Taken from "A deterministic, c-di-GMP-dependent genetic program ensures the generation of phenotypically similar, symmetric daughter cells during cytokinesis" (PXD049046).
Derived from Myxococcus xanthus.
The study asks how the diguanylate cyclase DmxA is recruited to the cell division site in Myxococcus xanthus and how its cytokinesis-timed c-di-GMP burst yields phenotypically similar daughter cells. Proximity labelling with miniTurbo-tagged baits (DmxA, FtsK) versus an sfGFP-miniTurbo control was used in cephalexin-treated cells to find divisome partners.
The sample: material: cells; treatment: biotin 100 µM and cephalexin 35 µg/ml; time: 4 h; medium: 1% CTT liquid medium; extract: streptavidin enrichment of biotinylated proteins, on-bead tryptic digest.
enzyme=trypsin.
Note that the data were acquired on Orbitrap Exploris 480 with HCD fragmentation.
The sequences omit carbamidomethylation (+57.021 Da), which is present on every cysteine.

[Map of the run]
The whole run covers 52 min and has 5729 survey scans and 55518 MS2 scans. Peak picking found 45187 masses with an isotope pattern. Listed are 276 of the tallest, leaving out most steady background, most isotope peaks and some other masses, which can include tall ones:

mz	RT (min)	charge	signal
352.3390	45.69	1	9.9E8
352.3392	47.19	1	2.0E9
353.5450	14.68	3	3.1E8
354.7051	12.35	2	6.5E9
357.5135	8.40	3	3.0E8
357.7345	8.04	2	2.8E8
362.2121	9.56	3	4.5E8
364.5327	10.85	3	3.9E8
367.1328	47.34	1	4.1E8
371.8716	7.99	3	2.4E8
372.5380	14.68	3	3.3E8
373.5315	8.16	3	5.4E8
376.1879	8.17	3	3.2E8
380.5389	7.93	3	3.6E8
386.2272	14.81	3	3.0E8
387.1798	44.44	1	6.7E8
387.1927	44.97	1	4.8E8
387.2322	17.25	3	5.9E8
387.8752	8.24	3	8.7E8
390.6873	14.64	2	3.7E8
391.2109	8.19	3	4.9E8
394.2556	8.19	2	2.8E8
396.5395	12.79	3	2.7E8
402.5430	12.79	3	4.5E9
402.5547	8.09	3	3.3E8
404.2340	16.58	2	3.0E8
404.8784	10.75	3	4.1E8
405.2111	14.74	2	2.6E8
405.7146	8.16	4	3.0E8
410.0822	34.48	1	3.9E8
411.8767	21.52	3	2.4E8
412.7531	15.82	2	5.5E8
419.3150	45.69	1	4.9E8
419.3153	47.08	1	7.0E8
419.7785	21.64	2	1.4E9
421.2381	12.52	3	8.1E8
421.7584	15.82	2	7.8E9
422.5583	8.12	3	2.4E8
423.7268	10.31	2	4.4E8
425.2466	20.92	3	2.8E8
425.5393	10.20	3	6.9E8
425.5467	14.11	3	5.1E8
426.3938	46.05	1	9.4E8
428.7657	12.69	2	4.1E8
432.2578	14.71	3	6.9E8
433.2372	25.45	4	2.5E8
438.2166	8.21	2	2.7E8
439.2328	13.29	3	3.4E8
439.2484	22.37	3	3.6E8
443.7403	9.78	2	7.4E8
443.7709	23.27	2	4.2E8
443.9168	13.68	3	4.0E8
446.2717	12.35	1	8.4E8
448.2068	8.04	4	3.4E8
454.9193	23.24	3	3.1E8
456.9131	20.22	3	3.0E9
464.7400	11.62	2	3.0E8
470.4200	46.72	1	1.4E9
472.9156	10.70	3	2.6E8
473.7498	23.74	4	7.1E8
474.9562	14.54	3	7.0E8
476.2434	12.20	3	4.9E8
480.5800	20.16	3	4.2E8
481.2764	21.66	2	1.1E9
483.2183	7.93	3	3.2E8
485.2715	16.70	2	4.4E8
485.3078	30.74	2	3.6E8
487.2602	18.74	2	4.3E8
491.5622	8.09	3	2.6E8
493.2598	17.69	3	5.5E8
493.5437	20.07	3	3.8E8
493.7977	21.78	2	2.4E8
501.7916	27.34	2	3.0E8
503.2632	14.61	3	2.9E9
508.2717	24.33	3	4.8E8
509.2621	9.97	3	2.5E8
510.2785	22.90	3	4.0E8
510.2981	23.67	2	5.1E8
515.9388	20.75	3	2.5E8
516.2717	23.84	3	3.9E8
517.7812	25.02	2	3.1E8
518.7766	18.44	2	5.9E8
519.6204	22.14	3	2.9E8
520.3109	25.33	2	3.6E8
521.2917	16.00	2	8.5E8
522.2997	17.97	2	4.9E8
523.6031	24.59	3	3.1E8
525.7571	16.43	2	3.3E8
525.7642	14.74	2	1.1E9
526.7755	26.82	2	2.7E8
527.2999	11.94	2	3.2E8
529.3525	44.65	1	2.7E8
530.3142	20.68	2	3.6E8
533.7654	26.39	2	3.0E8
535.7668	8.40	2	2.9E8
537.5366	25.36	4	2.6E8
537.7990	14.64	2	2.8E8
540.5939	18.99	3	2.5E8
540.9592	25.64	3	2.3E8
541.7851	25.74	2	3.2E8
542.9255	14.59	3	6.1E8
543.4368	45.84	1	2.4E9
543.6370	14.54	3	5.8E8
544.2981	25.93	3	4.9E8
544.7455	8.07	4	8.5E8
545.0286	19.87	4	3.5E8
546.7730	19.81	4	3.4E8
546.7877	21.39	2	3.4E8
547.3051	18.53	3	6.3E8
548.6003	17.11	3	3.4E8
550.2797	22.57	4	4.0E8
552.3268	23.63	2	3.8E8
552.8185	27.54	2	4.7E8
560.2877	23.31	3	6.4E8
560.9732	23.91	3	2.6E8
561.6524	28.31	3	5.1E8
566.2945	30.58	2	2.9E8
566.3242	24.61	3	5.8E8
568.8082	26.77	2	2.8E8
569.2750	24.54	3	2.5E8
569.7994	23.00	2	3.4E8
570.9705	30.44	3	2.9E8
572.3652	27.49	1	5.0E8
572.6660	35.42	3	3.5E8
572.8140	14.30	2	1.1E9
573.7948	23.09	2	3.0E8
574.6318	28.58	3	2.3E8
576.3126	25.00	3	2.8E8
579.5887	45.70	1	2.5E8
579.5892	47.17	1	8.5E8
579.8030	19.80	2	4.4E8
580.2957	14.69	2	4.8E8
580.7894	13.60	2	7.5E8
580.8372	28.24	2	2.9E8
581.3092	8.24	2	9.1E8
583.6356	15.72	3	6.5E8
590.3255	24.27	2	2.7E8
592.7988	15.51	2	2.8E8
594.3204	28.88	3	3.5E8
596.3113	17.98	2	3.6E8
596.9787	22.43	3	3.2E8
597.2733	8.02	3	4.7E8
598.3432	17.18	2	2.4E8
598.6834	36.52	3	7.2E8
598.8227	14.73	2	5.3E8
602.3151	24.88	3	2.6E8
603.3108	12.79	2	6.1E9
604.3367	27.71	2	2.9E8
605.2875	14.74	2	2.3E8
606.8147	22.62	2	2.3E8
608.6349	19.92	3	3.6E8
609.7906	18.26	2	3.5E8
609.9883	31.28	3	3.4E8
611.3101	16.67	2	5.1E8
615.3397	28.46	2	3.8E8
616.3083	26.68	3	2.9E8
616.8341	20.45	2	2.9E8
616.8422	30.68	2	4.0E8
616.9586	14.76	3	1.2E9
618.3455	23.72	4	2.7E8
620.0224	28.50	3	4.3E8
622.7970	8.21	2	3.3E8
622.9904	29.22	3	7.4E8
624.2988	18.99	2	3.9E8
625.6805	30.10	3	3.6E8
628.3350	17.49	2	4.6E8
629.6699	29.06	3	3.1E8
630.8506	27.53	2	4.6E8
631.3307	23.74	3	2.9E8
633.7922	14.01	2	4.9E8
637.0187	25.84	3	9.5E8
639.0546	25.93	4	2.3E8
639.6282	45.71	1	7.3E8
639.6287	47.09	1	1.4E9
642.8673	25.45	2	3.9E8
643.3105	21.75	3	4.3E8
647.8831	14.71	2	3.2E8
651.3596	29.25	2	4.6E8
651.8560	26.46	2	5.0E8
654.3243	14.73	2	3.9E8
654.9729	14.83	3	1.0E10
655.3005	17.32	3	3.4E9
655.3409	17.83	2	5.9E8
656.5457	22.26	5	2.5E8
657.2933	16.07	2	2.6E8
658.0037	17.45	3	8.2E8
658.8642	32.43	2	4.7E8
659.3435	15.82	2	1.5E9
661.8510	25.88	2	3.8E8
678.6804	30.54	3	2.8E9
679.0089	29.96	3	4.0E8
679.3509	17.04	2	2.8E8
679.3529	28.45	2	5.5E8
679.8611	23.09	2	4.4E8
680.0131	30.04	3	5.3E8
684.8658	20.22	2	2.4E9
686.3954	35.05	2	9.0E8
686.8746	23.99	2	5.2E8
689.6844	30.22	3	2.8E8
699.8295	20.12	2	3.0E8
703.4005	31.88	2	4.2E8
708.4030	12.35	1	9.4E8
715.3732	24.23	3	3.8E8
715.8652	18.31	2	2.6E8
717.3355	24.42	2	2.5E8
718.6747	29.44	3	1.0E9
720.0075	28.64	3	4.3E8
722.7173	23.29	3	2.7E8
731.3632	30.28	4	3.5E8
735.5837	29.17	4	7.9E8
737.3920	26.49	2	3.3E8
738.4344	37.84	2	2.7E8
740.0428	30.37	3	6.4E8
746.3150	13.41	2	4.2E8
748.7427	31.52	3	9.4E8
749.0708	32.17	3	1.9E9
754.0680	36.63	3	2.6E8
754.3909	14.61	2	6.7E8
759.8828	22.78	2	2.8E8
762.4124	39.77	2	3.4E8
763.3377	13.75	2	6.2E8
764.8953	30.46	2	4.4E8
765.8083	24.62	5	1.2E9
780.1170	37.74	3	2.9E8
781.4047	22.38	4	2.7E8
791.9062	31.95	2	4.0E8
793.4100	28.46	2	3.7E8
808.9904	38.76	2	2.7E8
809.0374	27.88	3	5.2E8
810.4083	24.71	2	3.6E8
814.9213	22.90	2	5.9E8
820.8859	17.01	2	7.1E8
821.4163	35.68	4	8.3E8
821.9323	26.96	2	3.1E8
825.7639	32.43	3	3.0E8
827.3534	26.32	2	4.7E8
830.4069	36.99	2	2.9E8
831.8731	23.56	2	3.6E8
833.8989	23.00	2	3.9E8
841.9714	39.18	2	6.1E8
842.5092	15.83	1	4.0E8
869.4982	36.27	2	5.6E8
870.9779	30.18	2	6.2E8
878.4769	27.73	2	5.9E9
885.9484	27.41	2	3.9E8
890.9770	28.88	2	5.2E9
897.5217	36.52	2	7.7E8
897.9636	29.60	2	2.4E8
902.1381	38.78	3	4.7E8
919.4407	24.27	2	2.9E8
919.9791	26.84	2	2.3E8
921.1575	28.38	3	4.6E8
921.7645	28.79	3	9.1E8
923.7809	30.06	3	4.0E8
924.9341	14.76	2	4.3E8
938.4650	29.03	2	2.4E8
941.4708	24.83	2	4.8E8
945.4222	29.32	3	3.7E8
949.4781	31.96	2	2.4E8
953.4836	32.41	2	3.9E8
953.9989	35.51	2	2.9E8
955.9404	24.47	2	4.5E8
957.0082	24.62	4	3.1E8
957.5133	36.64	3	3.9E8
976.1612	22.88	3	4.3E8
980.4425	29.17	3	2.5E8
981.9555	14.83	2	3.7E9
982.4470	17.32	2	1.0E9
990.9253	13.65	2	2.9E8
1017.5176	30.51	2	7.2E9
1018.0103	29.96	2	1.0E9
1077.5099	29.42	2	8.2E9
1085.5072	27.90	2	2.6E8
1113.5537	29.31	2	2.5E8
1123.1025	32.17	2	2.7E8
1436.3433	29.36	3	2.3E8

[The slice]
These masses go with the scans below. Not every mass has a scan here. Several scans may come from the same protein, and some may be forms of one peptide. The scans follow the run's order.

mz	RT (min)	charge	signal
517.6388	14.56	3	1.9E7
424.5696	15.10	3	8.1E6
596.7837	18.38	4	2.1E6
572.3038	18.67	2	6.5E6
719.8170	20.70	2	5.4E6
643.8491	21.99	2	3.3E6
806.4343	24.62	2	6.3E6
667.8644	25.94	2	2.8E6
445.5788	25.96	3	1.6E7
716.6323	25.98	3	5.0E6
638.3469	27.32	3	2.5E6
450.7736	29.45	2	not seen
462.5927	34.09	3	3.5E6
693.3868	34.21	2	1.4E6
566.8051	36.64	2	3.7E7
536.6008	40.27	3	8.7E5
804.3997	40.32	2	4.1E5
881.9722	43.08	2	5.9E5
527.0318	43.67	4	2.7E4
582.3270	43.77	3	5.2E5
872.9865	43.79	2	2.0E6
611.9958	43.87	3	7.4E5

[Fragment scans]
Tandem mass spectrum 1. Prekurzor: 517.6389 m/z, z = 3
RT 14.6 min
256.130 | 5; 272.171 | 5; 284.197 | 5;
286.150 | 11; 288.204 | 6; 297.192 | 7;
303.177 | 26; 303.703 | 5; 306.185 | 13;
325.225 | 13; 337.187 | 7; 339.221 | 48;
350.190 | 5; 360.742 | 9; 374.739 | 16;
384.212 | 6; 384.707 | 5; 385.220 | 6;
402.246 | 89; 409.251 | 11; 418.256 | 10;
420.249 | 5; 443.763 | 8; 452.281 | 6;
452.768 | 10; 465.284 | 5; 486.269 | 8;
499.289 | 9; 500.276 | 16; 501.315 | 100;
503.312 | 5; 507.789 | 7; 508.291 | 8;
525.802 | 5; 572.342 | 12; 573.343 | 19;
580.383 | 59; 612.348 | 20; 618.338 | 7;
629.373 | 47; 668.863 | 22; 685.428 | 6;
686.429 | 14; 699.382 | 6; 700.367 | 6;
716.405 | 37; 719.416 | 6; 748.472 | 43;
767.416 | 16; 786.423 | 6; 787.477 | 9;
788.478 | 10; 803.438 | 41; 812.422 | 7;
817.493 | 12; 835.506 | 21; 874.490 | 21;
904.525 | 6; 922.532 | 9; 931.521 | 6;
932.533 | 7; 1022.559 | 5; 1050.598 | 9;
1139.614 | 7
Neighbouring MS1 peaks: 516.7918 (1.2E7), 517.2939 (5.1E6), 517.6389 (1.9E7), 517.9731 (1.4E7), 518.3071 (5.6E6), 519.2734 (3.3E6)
Ions assigned:
- 256.130: internal PAS
- 284.197: b3
- 286.150: y2-NH3
- 297.192: internal KPA
- 303.177: y2
- 337.187: internal PAPA
- 339.221: b7^2+
- 350.190: y6-NH3^2+
- 374.739: b8^2+
- 385.220: y3-NH3
- 402.246: y3
- 409.251: b9-H2O^2+
- 418.256: b9^2+
- 452.768: b10-H2O^2+
- 486.269: y9^2+
- 501.315: y4
- 525.802: b11^2+
- 580.383: b6
- 612.348: y5-NH3
- 629.373: y5
- 699.382: y6-NH3
- 716.405: y6
- 719.416: y14^2+
- 748.472: b8
- 803.438: y7
- 817.493: b9-H2O
- 835.506: b9
- 904.525: b10-H2O
- 922.532: b10
- 1050.598: b11
- 1139.614: y11
Likeliest peptide: LGLKPAPASSQVVQR
Est. probability: 99%
Source protein: Adenylosuccinate lyase (purB, Q1DAL5)

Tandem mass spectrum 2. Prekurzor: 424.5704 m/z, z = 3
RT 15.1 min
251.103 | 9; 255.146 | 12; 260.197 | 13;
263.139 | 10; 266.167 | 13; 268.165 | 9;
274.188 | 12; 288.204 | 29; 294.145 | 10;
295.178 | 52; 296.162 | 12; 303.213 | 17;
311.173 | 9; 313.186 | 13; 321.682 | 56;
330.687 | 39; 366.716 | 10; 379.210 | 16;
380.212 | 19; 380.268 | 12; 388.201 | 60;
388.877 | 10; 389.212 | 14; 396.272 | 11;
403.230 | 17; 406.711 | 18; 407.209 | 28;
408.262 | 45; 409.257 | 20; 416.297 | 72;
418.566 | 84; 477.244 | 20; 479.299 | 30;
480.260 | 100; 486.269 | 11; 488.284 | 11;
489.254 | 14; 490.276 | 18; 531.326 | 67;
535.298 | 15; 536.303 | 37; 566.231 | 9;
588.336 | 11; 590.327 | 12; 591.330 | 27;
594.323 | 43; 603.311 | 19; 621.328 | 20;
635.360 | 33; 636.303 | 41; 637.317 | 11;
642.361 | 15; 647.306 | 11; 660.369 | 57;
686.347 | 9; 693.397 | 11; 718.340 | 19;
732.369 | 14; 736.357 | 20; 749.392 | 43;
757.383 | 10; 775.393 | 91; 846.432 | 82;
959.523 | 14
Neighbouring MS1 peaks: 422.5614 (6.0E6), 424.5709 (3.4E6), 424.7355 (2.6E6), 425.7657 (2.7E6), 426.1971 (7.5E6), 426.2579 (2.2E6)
Ions assigned:
- 266.167: y4^2+
- 295.178: b3-H2O
- 296.162: b3-NH3
- 303.213: y2
- 313.186: b3
- 321.682: y5-H2O^2+
- 330.687: y5^2+
- 388.201: y6^2+
- 408.262: b4-H2O
- 416.297: y3
- 418.566: precursor-H2O^3+
- 479.299: b5-H2O
- 480.260: y8^2+
- 531.326: y4
- 594.323: b6-H2O
- 642.361: y5-H2O
- 660.369: y5
- 757.383: y6-H2O
- 775.393: y6
- 846.432: y7
- 959.523: y8
Likeliest peptide: QALLADEDLRK
Est. probability: 99%
Source protein: Adenylosuccinate lyase (purB, Q1DAL5)

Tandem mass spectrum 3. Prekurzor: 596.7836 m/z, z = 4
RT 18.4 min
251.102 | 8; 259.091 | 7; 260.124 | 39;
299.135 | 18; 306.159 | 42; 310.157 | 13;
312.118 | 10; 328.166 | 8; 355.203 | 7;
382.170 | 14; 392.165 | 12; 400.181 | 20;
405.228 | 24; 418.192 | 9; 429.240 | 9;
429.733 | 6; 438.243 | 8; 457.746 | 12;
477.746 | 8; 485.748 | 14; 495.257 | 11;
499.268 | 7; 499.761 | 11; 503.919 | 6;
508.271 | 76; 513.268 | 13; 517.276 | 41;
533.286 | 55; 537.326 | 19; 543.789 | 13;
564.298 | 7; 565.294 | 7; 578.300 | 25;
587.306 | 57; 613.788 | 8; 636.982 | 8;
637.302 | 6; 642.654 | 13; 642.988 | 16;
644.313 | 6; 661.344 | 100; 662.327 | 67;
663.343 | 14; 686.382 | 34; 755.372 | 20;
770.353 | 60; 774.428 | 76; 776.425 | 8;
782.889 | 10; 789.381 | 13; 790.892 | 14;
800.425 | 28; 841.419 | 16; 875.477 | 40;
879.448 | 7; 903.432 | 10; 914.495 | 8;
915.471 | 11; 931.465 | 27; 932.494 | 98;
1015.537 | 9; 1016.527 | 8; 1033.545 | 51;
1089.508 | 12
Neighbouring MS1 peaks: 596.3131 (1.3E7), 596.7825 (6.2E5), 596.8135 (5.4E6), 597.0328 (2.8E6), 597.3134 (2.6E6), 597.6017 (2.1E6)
Ions assigned:
- 312.118: b3-H2O
- 485.748: y9^2+
- 503.919: y12^3+
- 537.326: y4
- 642.654: y16^3+
- 642.988: y16^3+ M+1
- 755.372: y12^2+
- 790.892: y13^2+
- 841.419: y14^2+
Likeliest peptide: EAEEPFTAGQK[+226.0776]GSSAMPHKR
Est. probability: 35%
Source protein: Adenylosuccinate lyase (purB, Q1DAL5), if the peptide is right

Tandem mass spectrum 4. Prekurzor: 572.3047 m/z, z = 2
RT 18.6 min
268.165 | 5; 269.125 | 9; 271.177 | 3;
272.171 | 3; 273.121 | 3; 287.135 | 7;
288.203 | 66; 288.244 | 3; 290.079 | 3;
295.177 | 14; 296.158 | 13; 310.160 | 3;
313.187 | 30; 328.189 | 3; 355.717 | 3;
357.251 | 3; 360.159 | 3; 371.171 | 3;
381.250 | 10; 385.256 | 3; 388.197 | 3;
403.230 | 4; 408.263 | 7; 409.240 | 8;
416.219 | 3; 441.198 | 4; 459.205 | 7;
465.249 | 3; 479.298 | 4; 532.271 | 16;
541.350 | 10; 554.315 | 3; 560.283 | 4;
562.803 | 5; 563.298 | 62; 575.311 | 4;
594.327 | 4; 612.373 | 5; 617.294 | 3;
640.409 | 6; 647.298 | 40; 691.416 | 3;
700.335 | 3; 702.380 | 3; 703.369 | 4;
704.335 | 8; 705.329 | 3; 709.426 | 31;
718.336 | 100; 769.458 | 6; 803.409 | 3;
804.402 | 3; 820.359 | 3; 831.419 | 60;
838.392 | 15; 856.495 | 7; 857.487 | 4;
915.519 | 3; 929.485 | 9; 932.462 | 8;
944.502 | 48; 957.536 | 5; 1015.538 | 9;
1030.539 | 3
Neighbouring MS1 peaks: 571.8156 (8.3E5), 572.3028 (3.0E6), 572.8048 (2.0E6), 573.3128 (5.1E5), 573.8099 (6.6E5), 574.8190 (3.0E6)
Against scan 2, the neutral mass is about 128.09 Da lighter. Recurring here: that scan's b3. Moved by the same mass: that scan's y3 to 288.203 (y2 here), y4 to 403.230 (y3 here), y5 to 532.271 (y4 here), y6 to 647.298 (y5 here), y7 to 718.336 (y6 here).
Ions assigned:
- 271.177: y2-NH3
- 288.203: y2
- 295.177: b3-H2O
- 296.158: b3-NH3
- 313.187: b3
- 403.230: y3
- 408.263: b4-H2O
- 409.240: b4-NH3
- 479.298: b5-H2O
- 532.271: y4
- 563.298: precursor-H2O^2+
- 594.327: b6-H2O
- 647.298: y5
- 718.336: y6
- 831.419: y7
- 838.392: b8-H2O
- 944.502: y8
- 1015.538: y9
Likeliest peptide: QALLADEDLR
Est. probability: 99%
Source protein: Adenylosuccinate lyase (purB, Q1DAL5)

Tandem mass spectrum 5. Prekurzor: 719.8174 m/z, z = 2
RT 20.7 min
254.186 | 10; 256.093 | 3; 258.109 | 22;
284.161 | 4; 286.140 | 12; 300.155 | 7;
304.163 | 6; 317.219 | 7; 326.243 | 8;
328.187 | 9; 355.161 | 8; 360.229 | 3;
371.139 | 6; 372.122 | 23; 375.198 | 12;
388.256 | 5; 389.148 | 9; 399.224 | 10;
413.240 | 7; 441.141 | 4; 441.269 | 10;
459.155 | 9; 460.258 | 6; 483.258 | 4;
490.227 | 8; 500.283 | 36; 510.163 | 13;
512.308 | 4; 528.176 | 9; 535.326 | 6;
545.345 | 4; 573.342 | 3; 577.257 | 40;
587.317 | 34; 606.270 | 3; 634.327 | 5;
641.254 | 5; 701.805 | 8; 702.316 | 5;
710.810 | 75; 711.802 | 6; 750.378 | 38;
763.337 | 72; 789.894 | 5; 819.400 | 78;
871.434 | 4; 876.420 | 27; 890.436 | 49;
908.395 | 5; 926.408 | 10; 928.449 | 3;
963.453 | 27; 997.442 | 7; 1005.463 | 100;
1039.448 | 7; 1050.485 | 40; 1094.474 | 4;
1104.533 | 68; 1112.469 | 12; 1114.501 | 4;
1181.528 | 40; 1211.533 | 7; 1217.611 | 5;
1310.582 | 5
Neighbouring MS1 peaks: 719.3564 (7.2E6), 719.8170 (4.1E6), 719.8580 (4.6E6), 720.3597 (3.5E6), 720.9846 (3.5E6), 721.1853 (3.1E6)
Ions assigned:
- 258.109: b2
- 371.139: b3-H2O
- 372.122: b3-NH3
- 375.198: y3
- 389.148: b3
- 459.155: b4-NH3
- 490.227: y4
- 577.257: y5
- 710.810: precursor-H2O^2+
- 763.337: y6
- 876.420: y7
- 963.453: y8
- 1050.485: y9
- 1181.528: y10
Likeliest peptide: QEMSSLWSDEAR
Est. probability: 99%
Source protein: Adenylosuccinate lyase (purB, Q1DAL5)

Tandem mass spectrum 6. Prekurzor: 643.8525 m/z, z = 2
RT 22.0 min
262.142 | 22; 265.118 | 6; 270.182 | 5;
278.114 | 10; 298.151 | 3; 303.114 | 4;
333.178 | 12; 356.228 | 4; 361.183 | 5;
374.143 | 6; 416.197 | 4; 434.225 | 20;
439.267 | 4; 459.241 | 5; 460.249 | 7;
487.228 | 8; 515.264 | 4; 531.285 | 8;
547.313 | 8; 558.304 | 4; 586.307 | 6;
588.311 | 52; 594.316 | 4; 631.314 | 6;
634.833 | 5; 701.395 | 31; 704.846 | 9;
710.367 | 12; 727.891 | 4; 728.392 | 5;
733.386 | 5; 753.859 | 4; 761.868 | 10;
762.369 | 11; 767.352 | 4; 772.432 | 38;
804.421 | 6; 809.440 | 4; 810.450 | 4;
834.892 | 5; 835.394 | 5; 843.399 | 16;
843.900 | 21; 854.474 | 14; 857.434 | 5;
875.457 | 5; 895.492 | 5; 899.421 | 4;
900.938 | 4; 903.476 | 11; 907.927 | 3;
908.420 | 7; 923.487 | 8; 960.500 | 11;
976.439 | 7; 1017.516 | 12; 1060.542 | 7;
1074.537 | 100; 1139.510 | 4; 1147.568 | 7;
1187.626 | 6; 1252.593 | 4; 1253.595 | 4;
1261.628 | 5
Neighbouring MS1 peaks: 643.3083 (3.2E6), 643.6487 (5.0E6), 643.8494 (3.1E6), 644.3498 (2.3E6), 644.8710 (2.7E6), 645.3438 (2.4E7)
Ions assigned:
- 270.182: b3
- 303.114: internal GGGM
- 361.183: y3
- 460.249: y4
- 515.264: b6
- 531.285: y5
- 558.304: a7
- 586.307: b7
- 588.311: y6
- 594.316: y13^2+
- 634.833: precursor-H2O^2+
- 701.395: y7
- 772.432: y8
- 809.440: b10-H2O
- 903.476: y9
- 960.500: y10
- 1017.516: y11
- 1074.537: y12
- 1187.626: y13
Likeliest peptide: VLGGGMAIGAVADR
Est. probability: 90%
Source protein: Non-ribosomal peptide synthetase (MXAN_4402, Q1D448)

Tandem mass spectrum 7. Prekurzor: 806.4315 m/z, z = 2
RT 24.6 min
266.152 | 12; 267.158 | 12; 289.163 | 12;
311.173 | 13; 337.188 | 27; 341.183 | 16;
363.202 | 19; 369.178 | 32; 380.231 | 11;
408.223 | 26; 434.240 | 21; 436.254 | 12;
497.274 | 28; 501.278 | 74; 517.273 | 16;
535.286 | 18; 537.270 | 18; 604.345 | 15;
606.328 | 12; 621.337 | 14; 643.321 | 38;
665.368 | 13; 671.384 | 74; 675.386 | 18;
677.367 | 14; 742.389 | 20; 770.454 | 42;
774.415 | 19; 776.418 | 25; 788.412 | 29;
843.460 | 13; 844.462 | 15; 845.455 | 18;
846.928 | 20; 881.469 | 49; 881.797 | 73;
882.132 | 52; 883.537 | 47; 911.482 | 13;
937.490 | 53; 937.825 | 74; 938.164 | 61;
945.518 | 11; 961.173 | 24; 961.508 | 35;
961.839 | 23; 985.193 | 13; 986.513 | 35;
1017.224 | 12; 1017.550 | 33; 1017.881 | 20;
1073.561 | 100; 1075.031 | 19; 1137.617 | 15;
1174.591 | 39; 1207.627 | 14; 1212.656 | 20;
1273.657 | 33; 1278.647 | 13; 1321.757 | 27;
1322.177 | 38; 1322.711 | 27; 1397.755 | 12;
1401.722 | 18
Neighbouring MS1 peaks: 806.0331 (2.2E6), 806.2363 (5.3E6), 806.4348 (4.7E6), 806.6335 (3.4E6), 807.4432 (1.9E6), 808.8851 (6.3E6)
Ions assigned:
- 501.278: y5
- 671.384: y7
- 770.454: y8
- 883.537: y9
- 1212.656: y12
- 1322.711: y13-H2O
Likeliest peptide: LTGQDDVLVGIPTAGR
Est. probability: 90%
Source protein: Non-ribosomal peptide synthetase (MXAN_4402, Q1D448)

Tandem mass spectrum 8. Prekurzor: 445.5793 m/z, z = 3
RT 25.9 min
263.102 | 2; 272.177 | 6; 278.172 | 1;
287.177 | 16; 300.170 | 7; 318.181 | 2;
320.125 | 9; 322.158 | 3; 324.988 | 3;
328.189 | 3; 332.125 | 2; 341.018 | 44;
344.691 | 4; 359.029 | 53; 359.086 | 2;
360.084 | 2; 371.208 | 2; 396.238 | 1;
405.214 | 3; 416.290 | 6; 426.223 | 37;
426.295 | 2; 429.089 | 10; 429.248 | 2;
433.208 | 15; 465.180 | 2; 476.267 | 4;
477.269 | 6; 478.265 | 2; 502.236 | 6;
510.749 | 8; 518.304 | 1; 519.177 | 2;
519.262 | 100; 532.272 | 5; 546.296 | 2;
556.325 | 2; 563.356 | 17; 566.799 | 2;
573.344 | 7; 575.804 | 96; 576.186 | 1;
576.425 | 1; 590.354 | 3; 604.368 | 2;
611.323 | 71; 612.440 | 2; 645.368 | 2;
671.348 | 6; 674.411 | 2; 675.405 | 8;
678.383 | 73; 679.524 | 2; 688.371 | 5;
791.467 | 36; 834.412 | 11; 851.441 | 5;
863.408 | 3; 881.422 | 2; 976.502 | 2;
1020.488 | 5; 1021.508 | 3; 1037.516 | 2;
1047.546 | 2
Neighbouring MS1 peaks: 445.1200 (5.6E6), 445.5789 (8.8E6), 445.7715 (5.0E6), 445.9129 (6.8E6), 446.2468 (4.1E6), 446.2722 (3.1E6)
Ions assigned:
- 272.177: internal IW-CO
- 278.172: y4-H2O^2+
- 287.177: y4^2+
- 300.170: internal IW
- 344.691: y5^2+
- 371.208: internal AIW
- 426.223: y6^2+
- 426.295: y3-H2O
- 465.180: internal WYD
- 510.749: y7-NH3^2+
- 519.262: y7^2+
- 556.325: y4-NH3
- 566.799: y8-H2O^2+
- 573.344: y4
- 575.804: y8^2+
- 611.323: y9^2+
- 671.348: y5-NH3
- 688.371: y5
- 834.412: y6-NH3
- 851.441: y6
- 1020.488: y7-NH3
- 1037.516: y7
Likeliest peptide: LAIWYDELRR
Est. probability: 99%
Source protein: Adenylosuccinate lyase (purB, Q1DAL5)

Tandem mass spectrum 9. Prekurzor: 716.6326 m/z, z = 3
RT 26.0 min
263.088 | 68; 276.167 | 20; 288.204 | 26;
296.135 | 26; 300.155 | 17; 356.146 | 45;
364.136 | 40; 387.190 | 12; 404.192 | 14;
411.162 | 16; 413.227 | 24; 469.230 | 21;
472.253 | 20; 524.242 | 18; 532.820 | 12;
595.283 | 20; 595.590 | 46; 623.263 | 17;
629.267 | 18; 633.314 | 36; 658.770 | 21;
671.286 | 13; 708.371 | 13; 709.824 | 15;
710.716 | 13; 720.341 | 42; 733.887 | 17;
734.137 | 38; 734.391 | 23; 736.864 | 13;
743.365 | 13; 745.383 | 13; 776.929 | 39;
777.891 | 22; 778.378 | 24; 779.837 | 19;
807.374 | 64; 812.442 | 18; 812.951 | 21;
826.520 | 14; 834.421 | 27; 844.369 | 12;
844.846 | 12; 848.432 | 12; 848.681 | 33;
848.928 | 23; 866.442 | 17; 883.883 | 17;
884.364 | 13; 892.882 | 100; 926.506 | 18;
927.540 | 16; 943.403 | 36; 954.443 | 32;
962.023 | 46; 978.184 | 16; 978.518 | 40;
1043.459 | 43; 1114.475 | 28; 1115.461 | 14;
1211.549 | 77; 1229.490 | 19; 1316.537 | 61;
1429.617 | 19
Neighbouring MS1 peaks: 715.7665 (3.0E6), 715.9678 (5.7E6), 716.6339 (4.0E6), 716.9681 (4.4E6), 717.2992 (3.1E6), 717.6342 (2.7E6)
Ions assigned:
- 263.088: b2
- 276.167: y2
- 356.146: internal PEE
- 364.136: b3
- 404.192: y7^2+
- 413.227: y3
- 469.230: internal PEEI
- 595.590: y15^3+
- 633.314: y5
- 658.770: y11^2+
- 671.286: internal PEEISD
- 720.341: y6
- 779.837: y13^2+
- 807.374: y7
- 883.883: y15-H2O^2+
- 884.364: y15-NH3^2+
- 892.882: y15^2+
- 943.403: y16^2+
- 954.443: y8
- 1114.475: y9
- 1229.490: y10
- 1316.537: y11
- 1429.617: y12
Likeliest peptide: MMTPEEISDCFSSGYHTR
Est. probability: 99%
Source protein: Adenylosuccinate lyase (purB, Q1DAL5)
Probably mixed in: SHADLAPYIDHTLLKPEAR, 3+, precursor 716.38. Ions: b3 296.135, b4 411.162, y4 472.253, b6 595.283, y7 826.520

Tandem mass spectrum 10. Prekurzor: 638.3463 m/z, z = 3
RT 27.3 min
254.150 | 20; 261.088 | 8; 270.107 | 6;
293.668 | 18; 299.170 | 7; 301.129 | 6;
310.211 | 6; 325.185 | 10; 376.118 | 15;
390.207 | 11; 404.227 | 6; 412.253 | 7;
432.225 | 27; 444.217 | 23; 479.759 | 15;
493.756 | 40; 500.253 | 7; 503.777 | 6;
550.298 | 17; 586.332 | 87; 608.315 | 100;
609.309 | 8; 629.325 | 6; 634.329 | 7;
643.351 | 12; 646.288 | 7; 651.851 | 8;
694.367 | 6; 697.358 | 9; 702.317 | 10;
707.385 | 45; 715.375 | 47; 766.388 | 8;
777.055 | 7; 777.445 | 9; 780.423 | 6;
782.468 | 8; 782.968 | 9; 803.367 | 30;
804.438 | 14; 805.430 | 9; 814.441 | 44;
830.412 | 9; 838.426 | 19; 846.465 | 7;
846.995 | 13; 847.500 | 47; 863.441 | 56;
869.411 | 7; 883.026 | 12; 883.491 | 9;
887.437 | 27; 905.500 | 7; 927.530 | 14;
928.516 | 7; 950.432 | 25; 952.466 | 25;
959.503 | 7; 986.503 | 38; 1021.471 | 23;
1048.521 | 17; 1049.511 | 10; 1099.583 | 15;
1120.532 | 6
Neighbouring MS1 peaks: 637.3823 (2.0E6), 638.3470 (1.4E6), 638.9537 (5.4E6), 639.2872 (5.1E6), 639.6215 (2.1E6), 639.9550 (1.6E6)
Ions assigned:
- 293.668: y5^2+
- 325.185: internal PVQ
- 390.207: y3
- 444.217: b8^2+
- 493.756: b9^2+
- 550.298: b10^2+
- 586.332: y5
- 646.288: b5
- 697.358: y6-H2O
- 715.375: y6
- 814.441: y7
- 830.412: b7
- 869.411: b8-H2O
- 883.491: y16-H2O^2+
- 887.437: b8
- 927.530: y8
- 986.503: b9
- 1099.583: b10
Likeliest peptide: EHLHELAGVLVEPVQSR
Est. probability: 99%
Source protein: Non-ribosomal peptide synthetase (MXAN_4402, Q1D448)
Probably mixed in: MEDVGGTSWNMVGFQTR, 3+, precursor 638.95. Ions: b2 261.088, b3 376.118, y3 404.227, y5 608.315, y6 707.385, y7 838.426, y8 952.466

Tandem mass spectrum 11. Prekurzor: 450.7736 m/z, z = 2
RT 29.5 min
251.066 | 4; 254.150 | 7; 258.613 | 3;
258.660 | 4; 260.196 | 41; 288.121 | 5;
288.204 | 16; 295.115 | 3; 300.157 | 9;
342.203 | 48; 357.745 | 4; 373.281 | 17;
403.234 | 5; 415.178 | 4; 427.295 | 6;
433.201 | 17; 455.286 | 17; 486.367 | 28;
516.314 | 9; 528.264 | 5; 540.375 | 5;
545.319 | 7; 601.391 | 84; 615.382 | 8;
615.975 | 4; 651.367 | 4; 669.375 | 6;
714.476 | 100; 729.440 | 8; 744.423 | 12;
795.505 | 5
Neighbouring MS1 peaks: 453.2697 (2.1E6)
Ions assigned:
- 260.196: y2
- 300.157: b3
- 342.203: internal LDL
- 357.745: y6^2+
- 373.281: y3
- 415.178: b4
- 455.286: internal LDLI
- 486.367: y4
- 528.264: b5
- 601.391: y5
- 714.476: y6
Likeliest peptide: DALDLILK
Est. probability: 99%
Source protein: Adenylosuccinate lyase (purB, Q1DAL5)

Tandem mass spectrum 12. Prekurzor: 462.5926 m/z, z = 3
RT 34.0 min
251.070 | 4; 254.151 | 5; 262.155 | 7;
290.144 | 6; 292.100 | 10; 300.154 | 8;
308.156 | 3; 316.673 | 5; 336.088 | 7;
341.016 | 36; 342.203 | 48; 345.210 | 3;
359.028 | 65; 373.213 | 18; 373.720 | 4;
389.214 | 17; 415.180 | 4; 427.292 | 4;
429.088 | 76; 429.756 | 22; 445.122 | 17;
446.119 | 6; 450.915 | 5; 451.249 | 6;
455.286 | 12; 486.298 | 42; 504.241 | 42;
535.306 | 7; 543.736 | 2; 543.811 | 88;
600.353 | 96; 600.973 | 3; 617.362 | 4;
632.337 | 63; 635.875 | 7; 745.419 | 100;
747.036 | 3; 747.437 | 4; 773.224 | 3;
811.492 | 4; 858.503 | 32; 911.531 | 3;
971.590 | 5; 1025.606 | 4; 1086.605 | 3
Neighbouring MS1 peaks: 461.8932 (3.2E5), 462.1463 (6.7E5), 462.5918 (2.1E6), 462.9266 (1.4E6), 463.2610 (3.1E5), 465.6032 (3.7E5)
Relative to scan 11, the neutral mass is about 485.22 Da heavier. Shared peaks include scan 11's b3 and b4. Moved by the same mass, divided by the ion's charge: scan 11's y2 to 745.419 (y6 here), y3 to 858.503 (y7 here), y4 to 971.590 (y8 here), y5 to 1086.605 (y9 here), y6^2+ to 600.353 (y10^2+ here).
Ions assigned:
- 290.144: y2
- 300.154: b3
- 308.156: y5-NH3^2+
- 316.673: y5^2+
- 342.203: internal LDL
- 373.213: y6^2+
- 389.214: y3
- 415.180: b4
- 429.756: y7^2+
- 455.286: internal LDLI
- 486.298: y8^2+
- 504.241: y4
- 543.811: y9^2+
- 600.353: y10^2+
- 632.337: y5
- 635.875: y11^2+
- 745.419: y6
- 858.503: y7
- 971.590: y8
- 1086.605: y9
Likeliest peptide: DALDLILKDVDR
Est. probability: 99%
Source protein: Adenylosuccinate lyase (purB, Q1DAL5)

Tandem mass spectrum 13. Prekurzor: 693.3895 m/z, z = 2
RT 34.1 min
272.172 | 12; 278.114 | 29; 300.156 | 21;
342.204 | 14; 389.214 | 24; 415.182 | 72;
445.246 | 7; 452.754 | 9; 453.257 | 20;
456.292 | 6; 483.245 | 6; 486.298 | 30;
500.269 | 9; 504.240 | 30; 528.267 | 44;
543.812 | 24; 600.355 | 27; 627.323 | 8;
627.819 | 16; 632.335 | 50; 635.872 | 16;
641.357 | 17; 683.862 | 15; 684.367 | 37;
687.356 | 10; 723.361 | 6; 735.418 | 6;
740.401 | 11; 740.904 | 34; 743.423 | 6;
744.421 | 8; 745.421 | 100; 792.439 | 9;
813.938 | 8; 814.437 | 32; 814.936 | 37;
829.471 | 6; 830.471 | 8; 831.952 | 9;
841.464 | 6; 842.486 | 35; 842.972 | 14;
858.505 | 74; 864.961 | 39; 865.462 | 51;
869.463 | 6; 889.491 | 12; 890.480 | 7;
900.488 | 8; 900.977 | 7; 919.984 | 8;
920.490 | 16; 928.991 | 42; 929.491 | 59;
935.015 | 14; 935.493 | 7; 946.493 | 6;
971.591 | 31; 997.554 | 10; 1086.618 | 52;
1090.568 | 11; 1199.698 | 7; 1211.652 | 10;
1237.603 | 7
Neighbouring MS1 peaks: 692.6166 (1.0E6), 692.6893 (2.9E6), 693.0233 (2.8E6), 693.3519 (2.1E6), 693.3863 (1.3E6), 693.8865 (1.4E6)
Same neutral mass as scan 12, in a different charge state and at about the same time. Shared peaks include that scan's y6, y7, y8, y8^2+, y9, y9^2+, y10^2+ and y11^2+.
Ions assigned:
- 300.156: b3
- 342.204: internal LDL
- 389.214: y3
- 415.182: b4
- 486.298: y8^2+
- 500.269: a5
- 504.240: y4
- 528.267: b5
- 543.812: y9^2+
- 600.355: y10^2+
- 632.335: y5
- 635.872: y11^2+
- 641.357: b6
- 745.421: y6
- 858.505: y7
- 971.591: y8
- 997.554: b9
- 1086.618: y9
- 1199.698: y10
- 1211.652: b11
Likeliest peptide: DALDLILKDVDR
Est. probability: 90%
Source protein: Adenylosuccinate lyase (purB, Q1DAL5)

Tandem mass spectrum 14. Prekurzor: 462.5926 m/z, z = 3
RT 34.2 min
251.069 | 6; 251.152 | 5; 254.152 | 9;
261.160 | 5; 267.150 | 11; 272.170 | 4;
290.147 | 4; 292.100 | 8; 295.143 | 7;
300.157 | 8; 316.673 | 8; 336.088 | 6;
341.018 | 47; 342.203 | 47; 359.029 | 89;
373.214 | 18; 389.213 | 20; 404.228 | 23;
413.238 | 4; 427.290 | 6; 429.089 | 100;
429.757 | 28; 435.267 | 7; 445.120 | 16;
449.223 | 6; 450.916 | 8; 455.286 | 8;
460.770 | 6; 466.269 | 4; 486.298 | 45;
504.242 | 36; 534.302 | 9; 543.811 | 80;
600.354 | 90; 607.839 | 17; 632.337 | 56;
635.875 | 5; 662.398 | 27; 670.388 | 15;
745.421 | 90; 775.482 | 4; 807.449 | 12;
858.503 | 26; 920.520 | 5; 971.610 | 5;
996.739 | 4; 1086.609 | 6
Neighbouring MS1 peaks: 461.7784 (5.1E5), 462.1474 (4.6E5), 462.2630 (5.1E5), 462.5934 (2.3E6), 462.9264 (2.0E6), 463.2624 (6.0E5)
The same precursor as scan 12 and at about the same time. The peaks in common include that scan's y6^2+, y7, y7^2+, y8^2+, y9, y9^2+, y10^2+ and y11^2+.
Ions assigned:
- 290.147: y2
- 300.157: b3
- 316.673: y5^2+
- 342.203: internal LDL
- 373.214: y6^2+
- 389.213: y3
- 413.238: internal ALDL
- 429.757: y7^2+
- 455.286: internal LDLI
- 486.298: y8^2+
- 504.242: y4
- 543.811: y9^2+
- 600.354: y10^2+
- 632.337: y5
- 635.875: y11^2+
- 745.421: y6
- 858.503: y7
- 1086.609: y9
Likeliest peptide: DALDLILKDVDR
Est. probability: 99%
Source protein: Adenylosuccinate lyase (purB, Q1DAL5)

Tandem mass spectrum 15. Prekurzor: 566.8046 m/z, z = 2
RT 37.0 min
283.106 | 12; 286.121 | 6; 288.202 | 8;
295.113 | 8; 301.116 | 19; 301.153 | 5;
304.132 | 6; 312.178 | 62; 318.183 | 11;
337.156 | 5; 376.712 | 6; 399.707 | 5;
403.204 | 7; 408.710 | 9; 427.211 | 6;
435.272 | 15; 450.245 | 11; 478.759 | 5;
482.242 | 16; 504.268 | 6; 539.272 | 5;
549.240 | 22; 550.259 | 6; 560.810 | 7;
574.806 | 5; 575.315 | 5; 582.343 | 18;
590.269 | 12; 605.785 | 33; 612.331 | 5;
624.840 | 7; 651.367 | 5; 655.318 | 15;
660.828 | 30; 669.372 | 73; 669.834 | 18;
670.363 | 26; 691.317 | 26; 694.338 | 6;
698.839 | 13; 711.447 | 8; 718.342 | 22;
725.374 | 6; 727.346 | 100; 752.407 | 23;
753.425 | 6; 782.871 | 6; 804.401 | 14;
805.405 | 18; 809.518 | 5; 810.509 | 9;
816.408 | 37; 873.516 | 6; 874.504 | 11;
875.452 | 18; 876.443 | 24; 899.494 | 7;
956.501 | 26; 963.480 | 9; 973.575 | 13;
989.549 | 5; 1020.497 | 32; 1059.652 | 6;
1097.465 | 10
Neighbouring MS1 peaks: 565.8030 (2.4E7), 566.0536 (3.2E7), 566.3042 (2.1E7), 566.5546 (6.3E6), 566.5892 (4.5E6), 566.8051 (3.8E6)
Ions assigned:
- 288.202: y2
- 753.425: y7
Likeliest peptide: QGPPAPPAELR
Est. probability: 30%
Competing matches: AALTEAAESLR at M+1, probability 15%
More than one peptide fits the precursor and some of the fragments.
Source protein: tRNA(Ile)-lysidine synthase (tilS, A0A7Y4IFS4), if the peptide is right
Probably mixed in: LGFM[+15.9949]SFFIR, 2+, precursor 567.29. Ions: b3 318.183, y3 435.272, y4 582.343, y5 669.372, y6 816.408, y7 963.480, y8 1020.497

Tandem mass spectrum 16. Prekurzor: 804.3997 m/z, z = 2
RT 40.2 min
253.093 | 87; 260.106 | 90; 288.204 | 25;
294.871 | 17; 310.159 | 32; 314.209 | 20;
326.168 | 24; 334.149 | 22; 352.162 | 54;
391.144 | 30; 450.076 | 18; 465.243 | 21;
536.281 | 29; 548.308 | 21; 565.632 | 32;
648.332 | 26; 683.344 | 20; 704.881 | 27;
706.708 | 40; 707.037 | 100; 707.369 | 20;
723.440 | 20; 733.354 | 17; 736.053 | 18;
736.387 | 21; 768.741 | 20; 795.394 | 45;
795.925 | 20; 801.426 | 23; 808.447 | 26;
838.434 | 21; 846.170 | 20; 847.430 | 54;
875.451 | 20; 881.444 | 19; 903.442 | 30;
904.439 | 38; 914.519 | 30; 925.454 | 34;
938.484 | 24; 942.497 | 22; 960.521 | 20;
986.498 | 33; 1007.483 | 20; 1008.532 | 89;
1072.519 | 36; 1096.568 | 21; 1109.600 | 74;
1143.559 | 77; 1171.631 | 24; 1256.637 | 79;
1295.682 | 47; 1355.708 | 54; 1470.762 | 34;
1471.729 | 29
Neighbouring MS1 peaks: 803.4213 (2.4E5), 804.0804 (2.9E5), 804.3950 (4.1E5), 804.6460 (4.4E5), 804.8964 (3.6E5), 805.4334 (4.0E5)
Ions assigned:
- 253.093: b2
- 334.149: b3-H2O
- 352.162: b3
- 465.243: b4
- 536.281: b5
- 683.344: b6
- 795.394: precursor-H2O^2+
- 925.454: y7
- 1072.519: y8
- 1143.559: y9
- 1256.637: y10
- 1355.708: y11
Likeliest peptide: HDVIAFLTFMEER
Est. probability: 90%
Source protein: Adenylosuccinate lyase (purB, Q1DAL5)

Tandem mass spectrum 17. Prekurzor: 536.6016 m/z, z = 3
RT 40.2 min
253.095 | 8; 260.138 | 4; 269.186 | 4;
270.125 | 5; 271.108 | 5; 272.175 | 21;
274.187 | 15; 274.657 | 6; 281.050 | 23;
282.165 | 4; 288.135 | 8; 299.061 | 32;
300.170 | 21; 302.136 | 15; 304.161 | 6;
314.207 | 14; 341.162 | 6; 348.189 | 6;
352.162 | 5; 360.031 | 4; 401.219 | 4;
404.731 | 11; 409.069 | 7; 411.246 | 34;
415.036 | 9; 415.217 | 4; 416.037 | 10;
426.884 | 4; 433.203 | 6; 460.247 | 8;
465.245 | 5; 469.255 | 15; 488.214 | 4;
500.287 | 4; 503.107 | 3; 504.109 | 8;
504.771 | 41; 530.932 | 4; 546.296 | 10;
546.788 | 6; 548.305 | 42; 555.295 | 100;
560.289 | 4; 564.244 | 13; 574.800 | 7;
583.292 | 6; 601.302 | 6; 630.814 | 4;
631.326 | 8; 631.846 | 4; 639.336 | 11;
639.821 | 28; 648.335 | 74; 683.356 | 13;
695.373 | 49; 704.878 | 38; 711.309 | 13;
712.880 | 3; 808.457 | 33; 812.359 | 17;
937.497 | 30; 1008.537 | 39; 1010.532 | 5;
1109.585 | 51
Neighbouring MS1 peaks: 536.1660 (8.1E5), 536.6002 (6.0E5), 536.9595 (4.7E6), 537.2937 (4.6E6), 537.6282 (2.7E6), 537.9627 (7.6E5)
Same neutral mass as scan 16, in a different charge state and at about the same time. The peaks in common include that scan's b2, b3, b4 and b6.
Ions assigned:
- 253.095: b2
- 304.161: y2
- 352.162: b3
- 433.203: y3
- 465.245: b4
- 564.244: y4
- 683.356: b6
- 711.309: y5
- 812.359: y6
Likeliest peptide: HDVIAFLTFMEER
Est. probability: 90%
Source protein: Adenylosuccinate lyase (purB, Q1DAL5)
Probably mixed in: SLLWTAELFHHVR, 3+, precursor 536.96. Ions: y2 274.187, b3 314.207, y3 411.246, b4 500.287, y4 548.305, y5 695.373, y6 808.457, y7 937.497, y8 1008.537, y9 1109.585

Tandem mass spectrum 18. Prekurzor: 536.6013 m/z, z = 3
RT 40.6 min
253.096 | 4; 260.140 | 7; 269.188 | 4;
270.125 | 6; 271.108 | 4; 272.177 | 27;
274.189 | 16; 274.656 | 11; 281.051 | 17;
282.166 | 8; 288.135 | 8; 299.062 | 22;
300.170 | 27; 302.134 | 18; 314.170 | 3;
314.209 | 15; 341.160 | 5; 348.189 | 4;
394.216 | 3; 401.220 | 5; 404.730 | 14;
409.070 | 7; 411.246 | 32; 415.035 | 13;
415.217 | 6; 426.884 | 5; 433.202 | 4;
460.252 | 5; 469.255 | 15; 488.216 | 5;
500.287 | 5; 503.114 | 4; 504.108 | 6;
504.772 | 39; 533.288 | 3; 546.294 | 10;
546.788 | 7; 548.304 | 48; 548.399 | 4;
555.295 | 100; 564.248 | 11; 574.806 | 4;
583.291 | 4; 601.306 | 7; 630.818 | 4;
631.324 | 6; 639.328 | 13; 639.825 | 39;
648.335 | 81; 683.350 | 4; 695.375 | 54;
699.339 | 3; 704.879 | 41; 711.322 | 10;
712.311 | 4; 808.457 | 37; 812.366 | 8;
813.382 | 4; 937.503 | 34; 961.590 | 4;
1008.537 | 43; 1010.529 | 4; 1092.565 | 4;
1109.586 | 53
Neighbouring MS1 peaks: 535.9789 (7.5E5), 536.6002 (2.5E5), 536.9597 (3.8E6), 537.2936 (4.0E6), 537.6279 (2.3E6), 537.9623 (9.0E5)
The same precursor as scan 17 and at about the same time. Recurring here: scan 17's b2, b6, y3, y4, y5 and y6.
Ions assigned:
- 253.096: b2
- 433.202: y3
- 564.248: y4
- 683.350: b6
- 711.322: y5
- 812.366: y6
Likeliest peptide: HDVIAFLTFMEER
Est. probability: 90%
Source protein: Adenylosuccinate lyase (purB, Q1DAL5)
Probably mixed in: SLLWTAELFHHVR, 3+, precursor 536.96. Ions: y2 274.189, b3 314.209, y3 411.246, b4 500.287, y5 695.375, y6 808.457, y7 937.503, y8 1008.537, y9 1109.586

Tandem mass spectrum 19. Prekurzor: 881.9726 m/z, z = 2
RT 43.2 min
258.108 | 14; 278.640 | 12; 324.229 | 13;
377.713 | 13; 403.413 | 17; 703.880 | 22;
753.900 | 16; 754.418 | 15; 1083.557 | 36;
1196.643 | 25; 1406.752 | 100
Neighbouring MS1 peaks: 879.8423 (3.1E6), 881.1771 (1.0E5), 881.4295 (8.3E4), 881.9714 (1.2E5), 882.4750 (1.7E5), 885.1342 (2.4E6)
Ions assigned:
- 258.108: b3
- 324.229: internal PLI
- 703.880: y12^2+
- 1083.557: y9
- 1196.643: y10
- 1406.752: y12
Likeliest peptide: EAGVPLIFDEVITGFR
Est. probability: 90%
Source protein: Non-ribosomal peptide synthetase (MXAN_4402, Q1D448)

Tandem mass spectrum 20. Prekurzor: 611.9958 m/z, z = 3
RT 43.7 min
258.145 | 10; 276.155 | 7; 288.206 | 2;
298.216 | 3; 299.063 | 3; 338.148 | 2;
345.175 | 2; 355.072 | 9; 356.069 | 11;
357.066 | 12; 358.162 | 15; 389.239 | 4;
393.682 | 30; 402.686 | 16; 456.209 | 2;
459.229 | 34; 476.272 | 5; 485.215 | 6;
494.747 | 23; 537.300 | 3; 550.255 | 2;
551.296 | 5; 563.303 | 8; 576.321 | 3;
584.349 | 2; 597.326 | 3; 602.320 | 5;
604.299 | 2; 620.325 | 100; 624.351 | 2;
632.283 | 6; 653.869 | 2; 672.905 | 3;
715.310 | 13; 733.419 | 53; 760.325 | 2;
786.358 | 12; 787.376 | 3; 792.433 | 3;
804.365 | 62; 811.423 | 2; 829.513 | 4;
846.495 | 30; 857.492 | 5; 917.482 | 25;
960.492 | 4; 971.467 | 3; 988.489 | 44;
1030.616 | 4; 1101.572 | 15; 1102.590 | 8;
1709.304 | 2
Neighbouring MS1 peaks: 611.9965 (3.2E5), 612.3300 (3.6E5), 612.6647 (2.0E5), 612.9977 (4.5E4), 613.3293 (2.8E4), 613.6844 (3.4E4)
Ions assigned:
- 258.145: y2-H2O
- 276.155: y2
- 338.148: b3
- 345.175: internal LGSS
- 358.162: b6-H2O^2+
- 389.239: y3
- 393.682: b7-H2O^2+
- 402.686: b7^2+
- 459.229: b8^2+
- 476.272: y4
- 485.215: b4
- 494.747: b9^2+
- 551.296: b10^2+
- 563.303: y5
- 602.320: y6-H2O
- 620.325: y6
- 632.283: b5
- 786.358: b7-H2O
- 804.365: b7
- 846.495: y8
- 960.492: a9
- 988.489: b9
- 1030.616: y10
- 1101.572: b10
Likeliest peptide: HAEFFTALALLGSSIEK
Est. probability: 99%
Source protein: Adenylosuccinate lyase (purB, Q1DAL5)

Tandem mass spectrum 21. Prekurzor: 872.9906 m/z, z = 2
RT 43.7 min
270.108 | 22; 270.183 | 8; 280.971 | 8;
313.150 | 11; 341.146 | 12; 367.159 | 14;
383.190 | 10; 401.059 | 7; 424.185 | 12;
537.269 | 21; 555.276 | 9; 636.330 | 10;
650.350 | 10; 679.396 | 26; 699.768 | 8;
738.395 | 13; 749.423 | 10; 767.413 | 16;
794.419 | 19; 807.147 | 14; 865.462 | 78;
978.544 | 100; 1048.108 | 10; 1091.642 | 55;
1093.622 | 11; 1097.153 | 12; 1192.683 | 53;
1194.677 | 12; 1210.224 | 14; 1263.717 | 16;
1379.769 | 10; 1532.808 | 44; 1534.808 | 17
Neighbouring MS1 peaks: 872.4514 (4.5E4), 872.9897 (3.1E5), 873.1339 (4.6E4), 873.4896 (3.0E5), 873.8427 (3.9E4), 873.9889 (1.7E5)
Ions assigned:
- 270.108: internal GPD
- 270.183: b3
- 341.146: internal GPDA
- 383.190: internal IGPD
- 636.330: b7-H2O
- 679.396: y5
- 738.395: y13^2+
- 749.423: b8-H2O
- 794.419: y6
- 865.462: y7
- 978.544: y8
- 1091.642: y9
- 1192.683: y10
- 1263.717: y11
- 1532.808: y14
Likeliest peptide: VIGPDATILADFMLIR
Est. probability: 99%
Source protein: Adenylosuccinate lyase (purB, Q1DAL5)

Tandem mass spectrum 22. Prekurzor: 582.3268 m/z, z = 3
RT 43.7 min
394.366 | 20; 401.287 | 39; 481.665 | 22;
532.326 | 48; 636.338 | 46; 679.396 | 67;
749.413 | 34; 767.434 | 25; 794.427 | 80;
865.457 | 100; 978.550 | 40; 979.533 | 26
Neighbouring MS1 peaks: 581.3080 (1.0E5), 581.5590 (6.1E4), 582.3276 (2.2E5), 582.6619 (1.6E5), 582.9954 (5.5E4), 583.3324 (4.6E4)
Same neutral mass as scan 21, in a different charge state and at about the same time. Shared peaks include scan 21's y5, y6, y7 and y8.
Ions assigned:
- 401.287: y3
- 532.326: y4
- 636.338: b7-H2O
- 679.396: y5
- 749.413: b8-H2O
- 767.434: b8
- 794.427: y6
- 865.457: y7
- 978.550: y8
Likeliest peptide: VIGPDATILADFMLIR
Est. probability: 90%
Source protein: Adenylosuccinate lyase (purB, Q1DAL5)

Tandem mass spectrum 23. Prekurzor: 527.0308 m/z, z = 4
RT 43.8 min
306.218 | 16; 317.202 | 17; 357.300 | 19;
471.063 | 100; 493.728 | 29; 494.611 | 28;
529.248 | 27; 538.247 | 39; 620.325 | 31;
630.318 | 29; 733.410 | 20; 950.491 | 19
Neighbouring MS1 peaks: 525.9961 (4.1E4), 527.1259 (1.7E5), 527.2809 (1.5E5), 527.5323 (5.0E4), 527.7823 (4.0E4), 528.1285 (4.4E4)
Compared with scan 20, the neutral mass is about 271.13 Da heavier. Shared peaks include that scan's y6. Shifted by that mass, divided by the ion's charge: that scan's b7^2+ to 538.247 (b9^2+ here), b9^2+ to 630.318 (b11^2+ here).
Ions assigned:
- 493.728: b8-H2O^2+
- 529.248: b9-H2O^2+
- 538.247: b9^2+
- 620.325: y6
- 630.318: b11^2+
- 733.410: y7
Likeliest peptide: DRHAEFFTALALLGSSIEK
Est. probability: 60%
Source protein: Adenylosuccinate lyase (purB, Q1DAL5), if the peptide is right

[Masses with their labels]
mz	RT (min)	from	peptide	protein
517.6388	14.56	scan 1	LGLKPAPASSQVVQR	purB
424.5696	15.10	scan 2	QALLADEDLRK	purB
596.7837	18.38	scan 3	EAEEPFTAGQK[+226.0776]GSSAMPHKR (only a guess)	purB, if the peptide is right
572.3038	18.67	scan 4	QALLADEDLR	purB
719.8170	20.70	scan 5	QEMSSLWSDEAR	purB
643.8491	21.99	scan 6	VLGGGMAIGAVADR	Non-ribosomal peptide synthetase (Q1D448)
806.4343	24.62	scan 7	LTGQDDVLVGIPTAGR	Non-ribosomal peptide synthetase (Q1D448)
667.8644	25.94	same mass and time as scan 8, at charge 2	LAIWYDELRR	purB
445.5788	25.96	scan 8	LAIWYDELRR	purB
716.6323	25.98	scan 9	MMTPEEISDCFSSGYHTR	purB
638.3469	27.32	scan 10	EHLHELAGVLVEPVQSR	Non-ribosomal peptide synthetase (Q1D448)
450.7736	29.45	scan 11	DALDLILK	purB
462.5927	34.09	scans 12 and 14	DALDLILKDVDR	purB
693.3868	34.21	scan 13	DALDLILKDVDR	purB
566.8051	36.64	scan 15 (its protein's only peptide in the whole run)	QGPPAPPAELR (only a guess)	tilS, if the peptide is right (rests on one peptide)
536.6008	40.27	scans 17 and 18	HDVIAFLTFMEER	purB
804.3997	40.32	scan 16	HDVIAFLTFMEER	purB
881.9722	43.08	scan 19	EAGVPLIFDEVITGFR	Non-ribosomal peptide synthetase (Q1D448)
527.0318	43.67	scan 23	DRHAEFFTALALLGSSIEK (uncertain)	purB, if the peptide is right
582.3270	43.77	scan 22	VIGPDATILADFMLIR	purB
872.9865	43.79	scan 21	VIGPDATILADFMLIR	purB
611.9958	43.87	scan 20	HAEFFTALALLGSSIEK	purB

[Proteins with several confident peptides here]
- Scans 1, 2, 4, 5, 8, 9, 11, 12, 13, 14, 16, 17, 18, 20, 21 and 22: 11 peptides of Adenylosuccinate lyase (purB, Q1DAL5). These scans cover residues 8-19, 72-84, 112-123, 158-167, 206-220, 223-239, 315-330 and 395-423 of its 437 residues. Scans 3 and 23 may belong here too.
- Scans 6, 7, 10 and 19: 4 peptides of Non-ribosomal peptide synthetase (MXAN_4402, Q1D448). These scans cover residues 1413-1429, 1448-1463, 1485-1498 and 1931-1946 of its 2742 residues.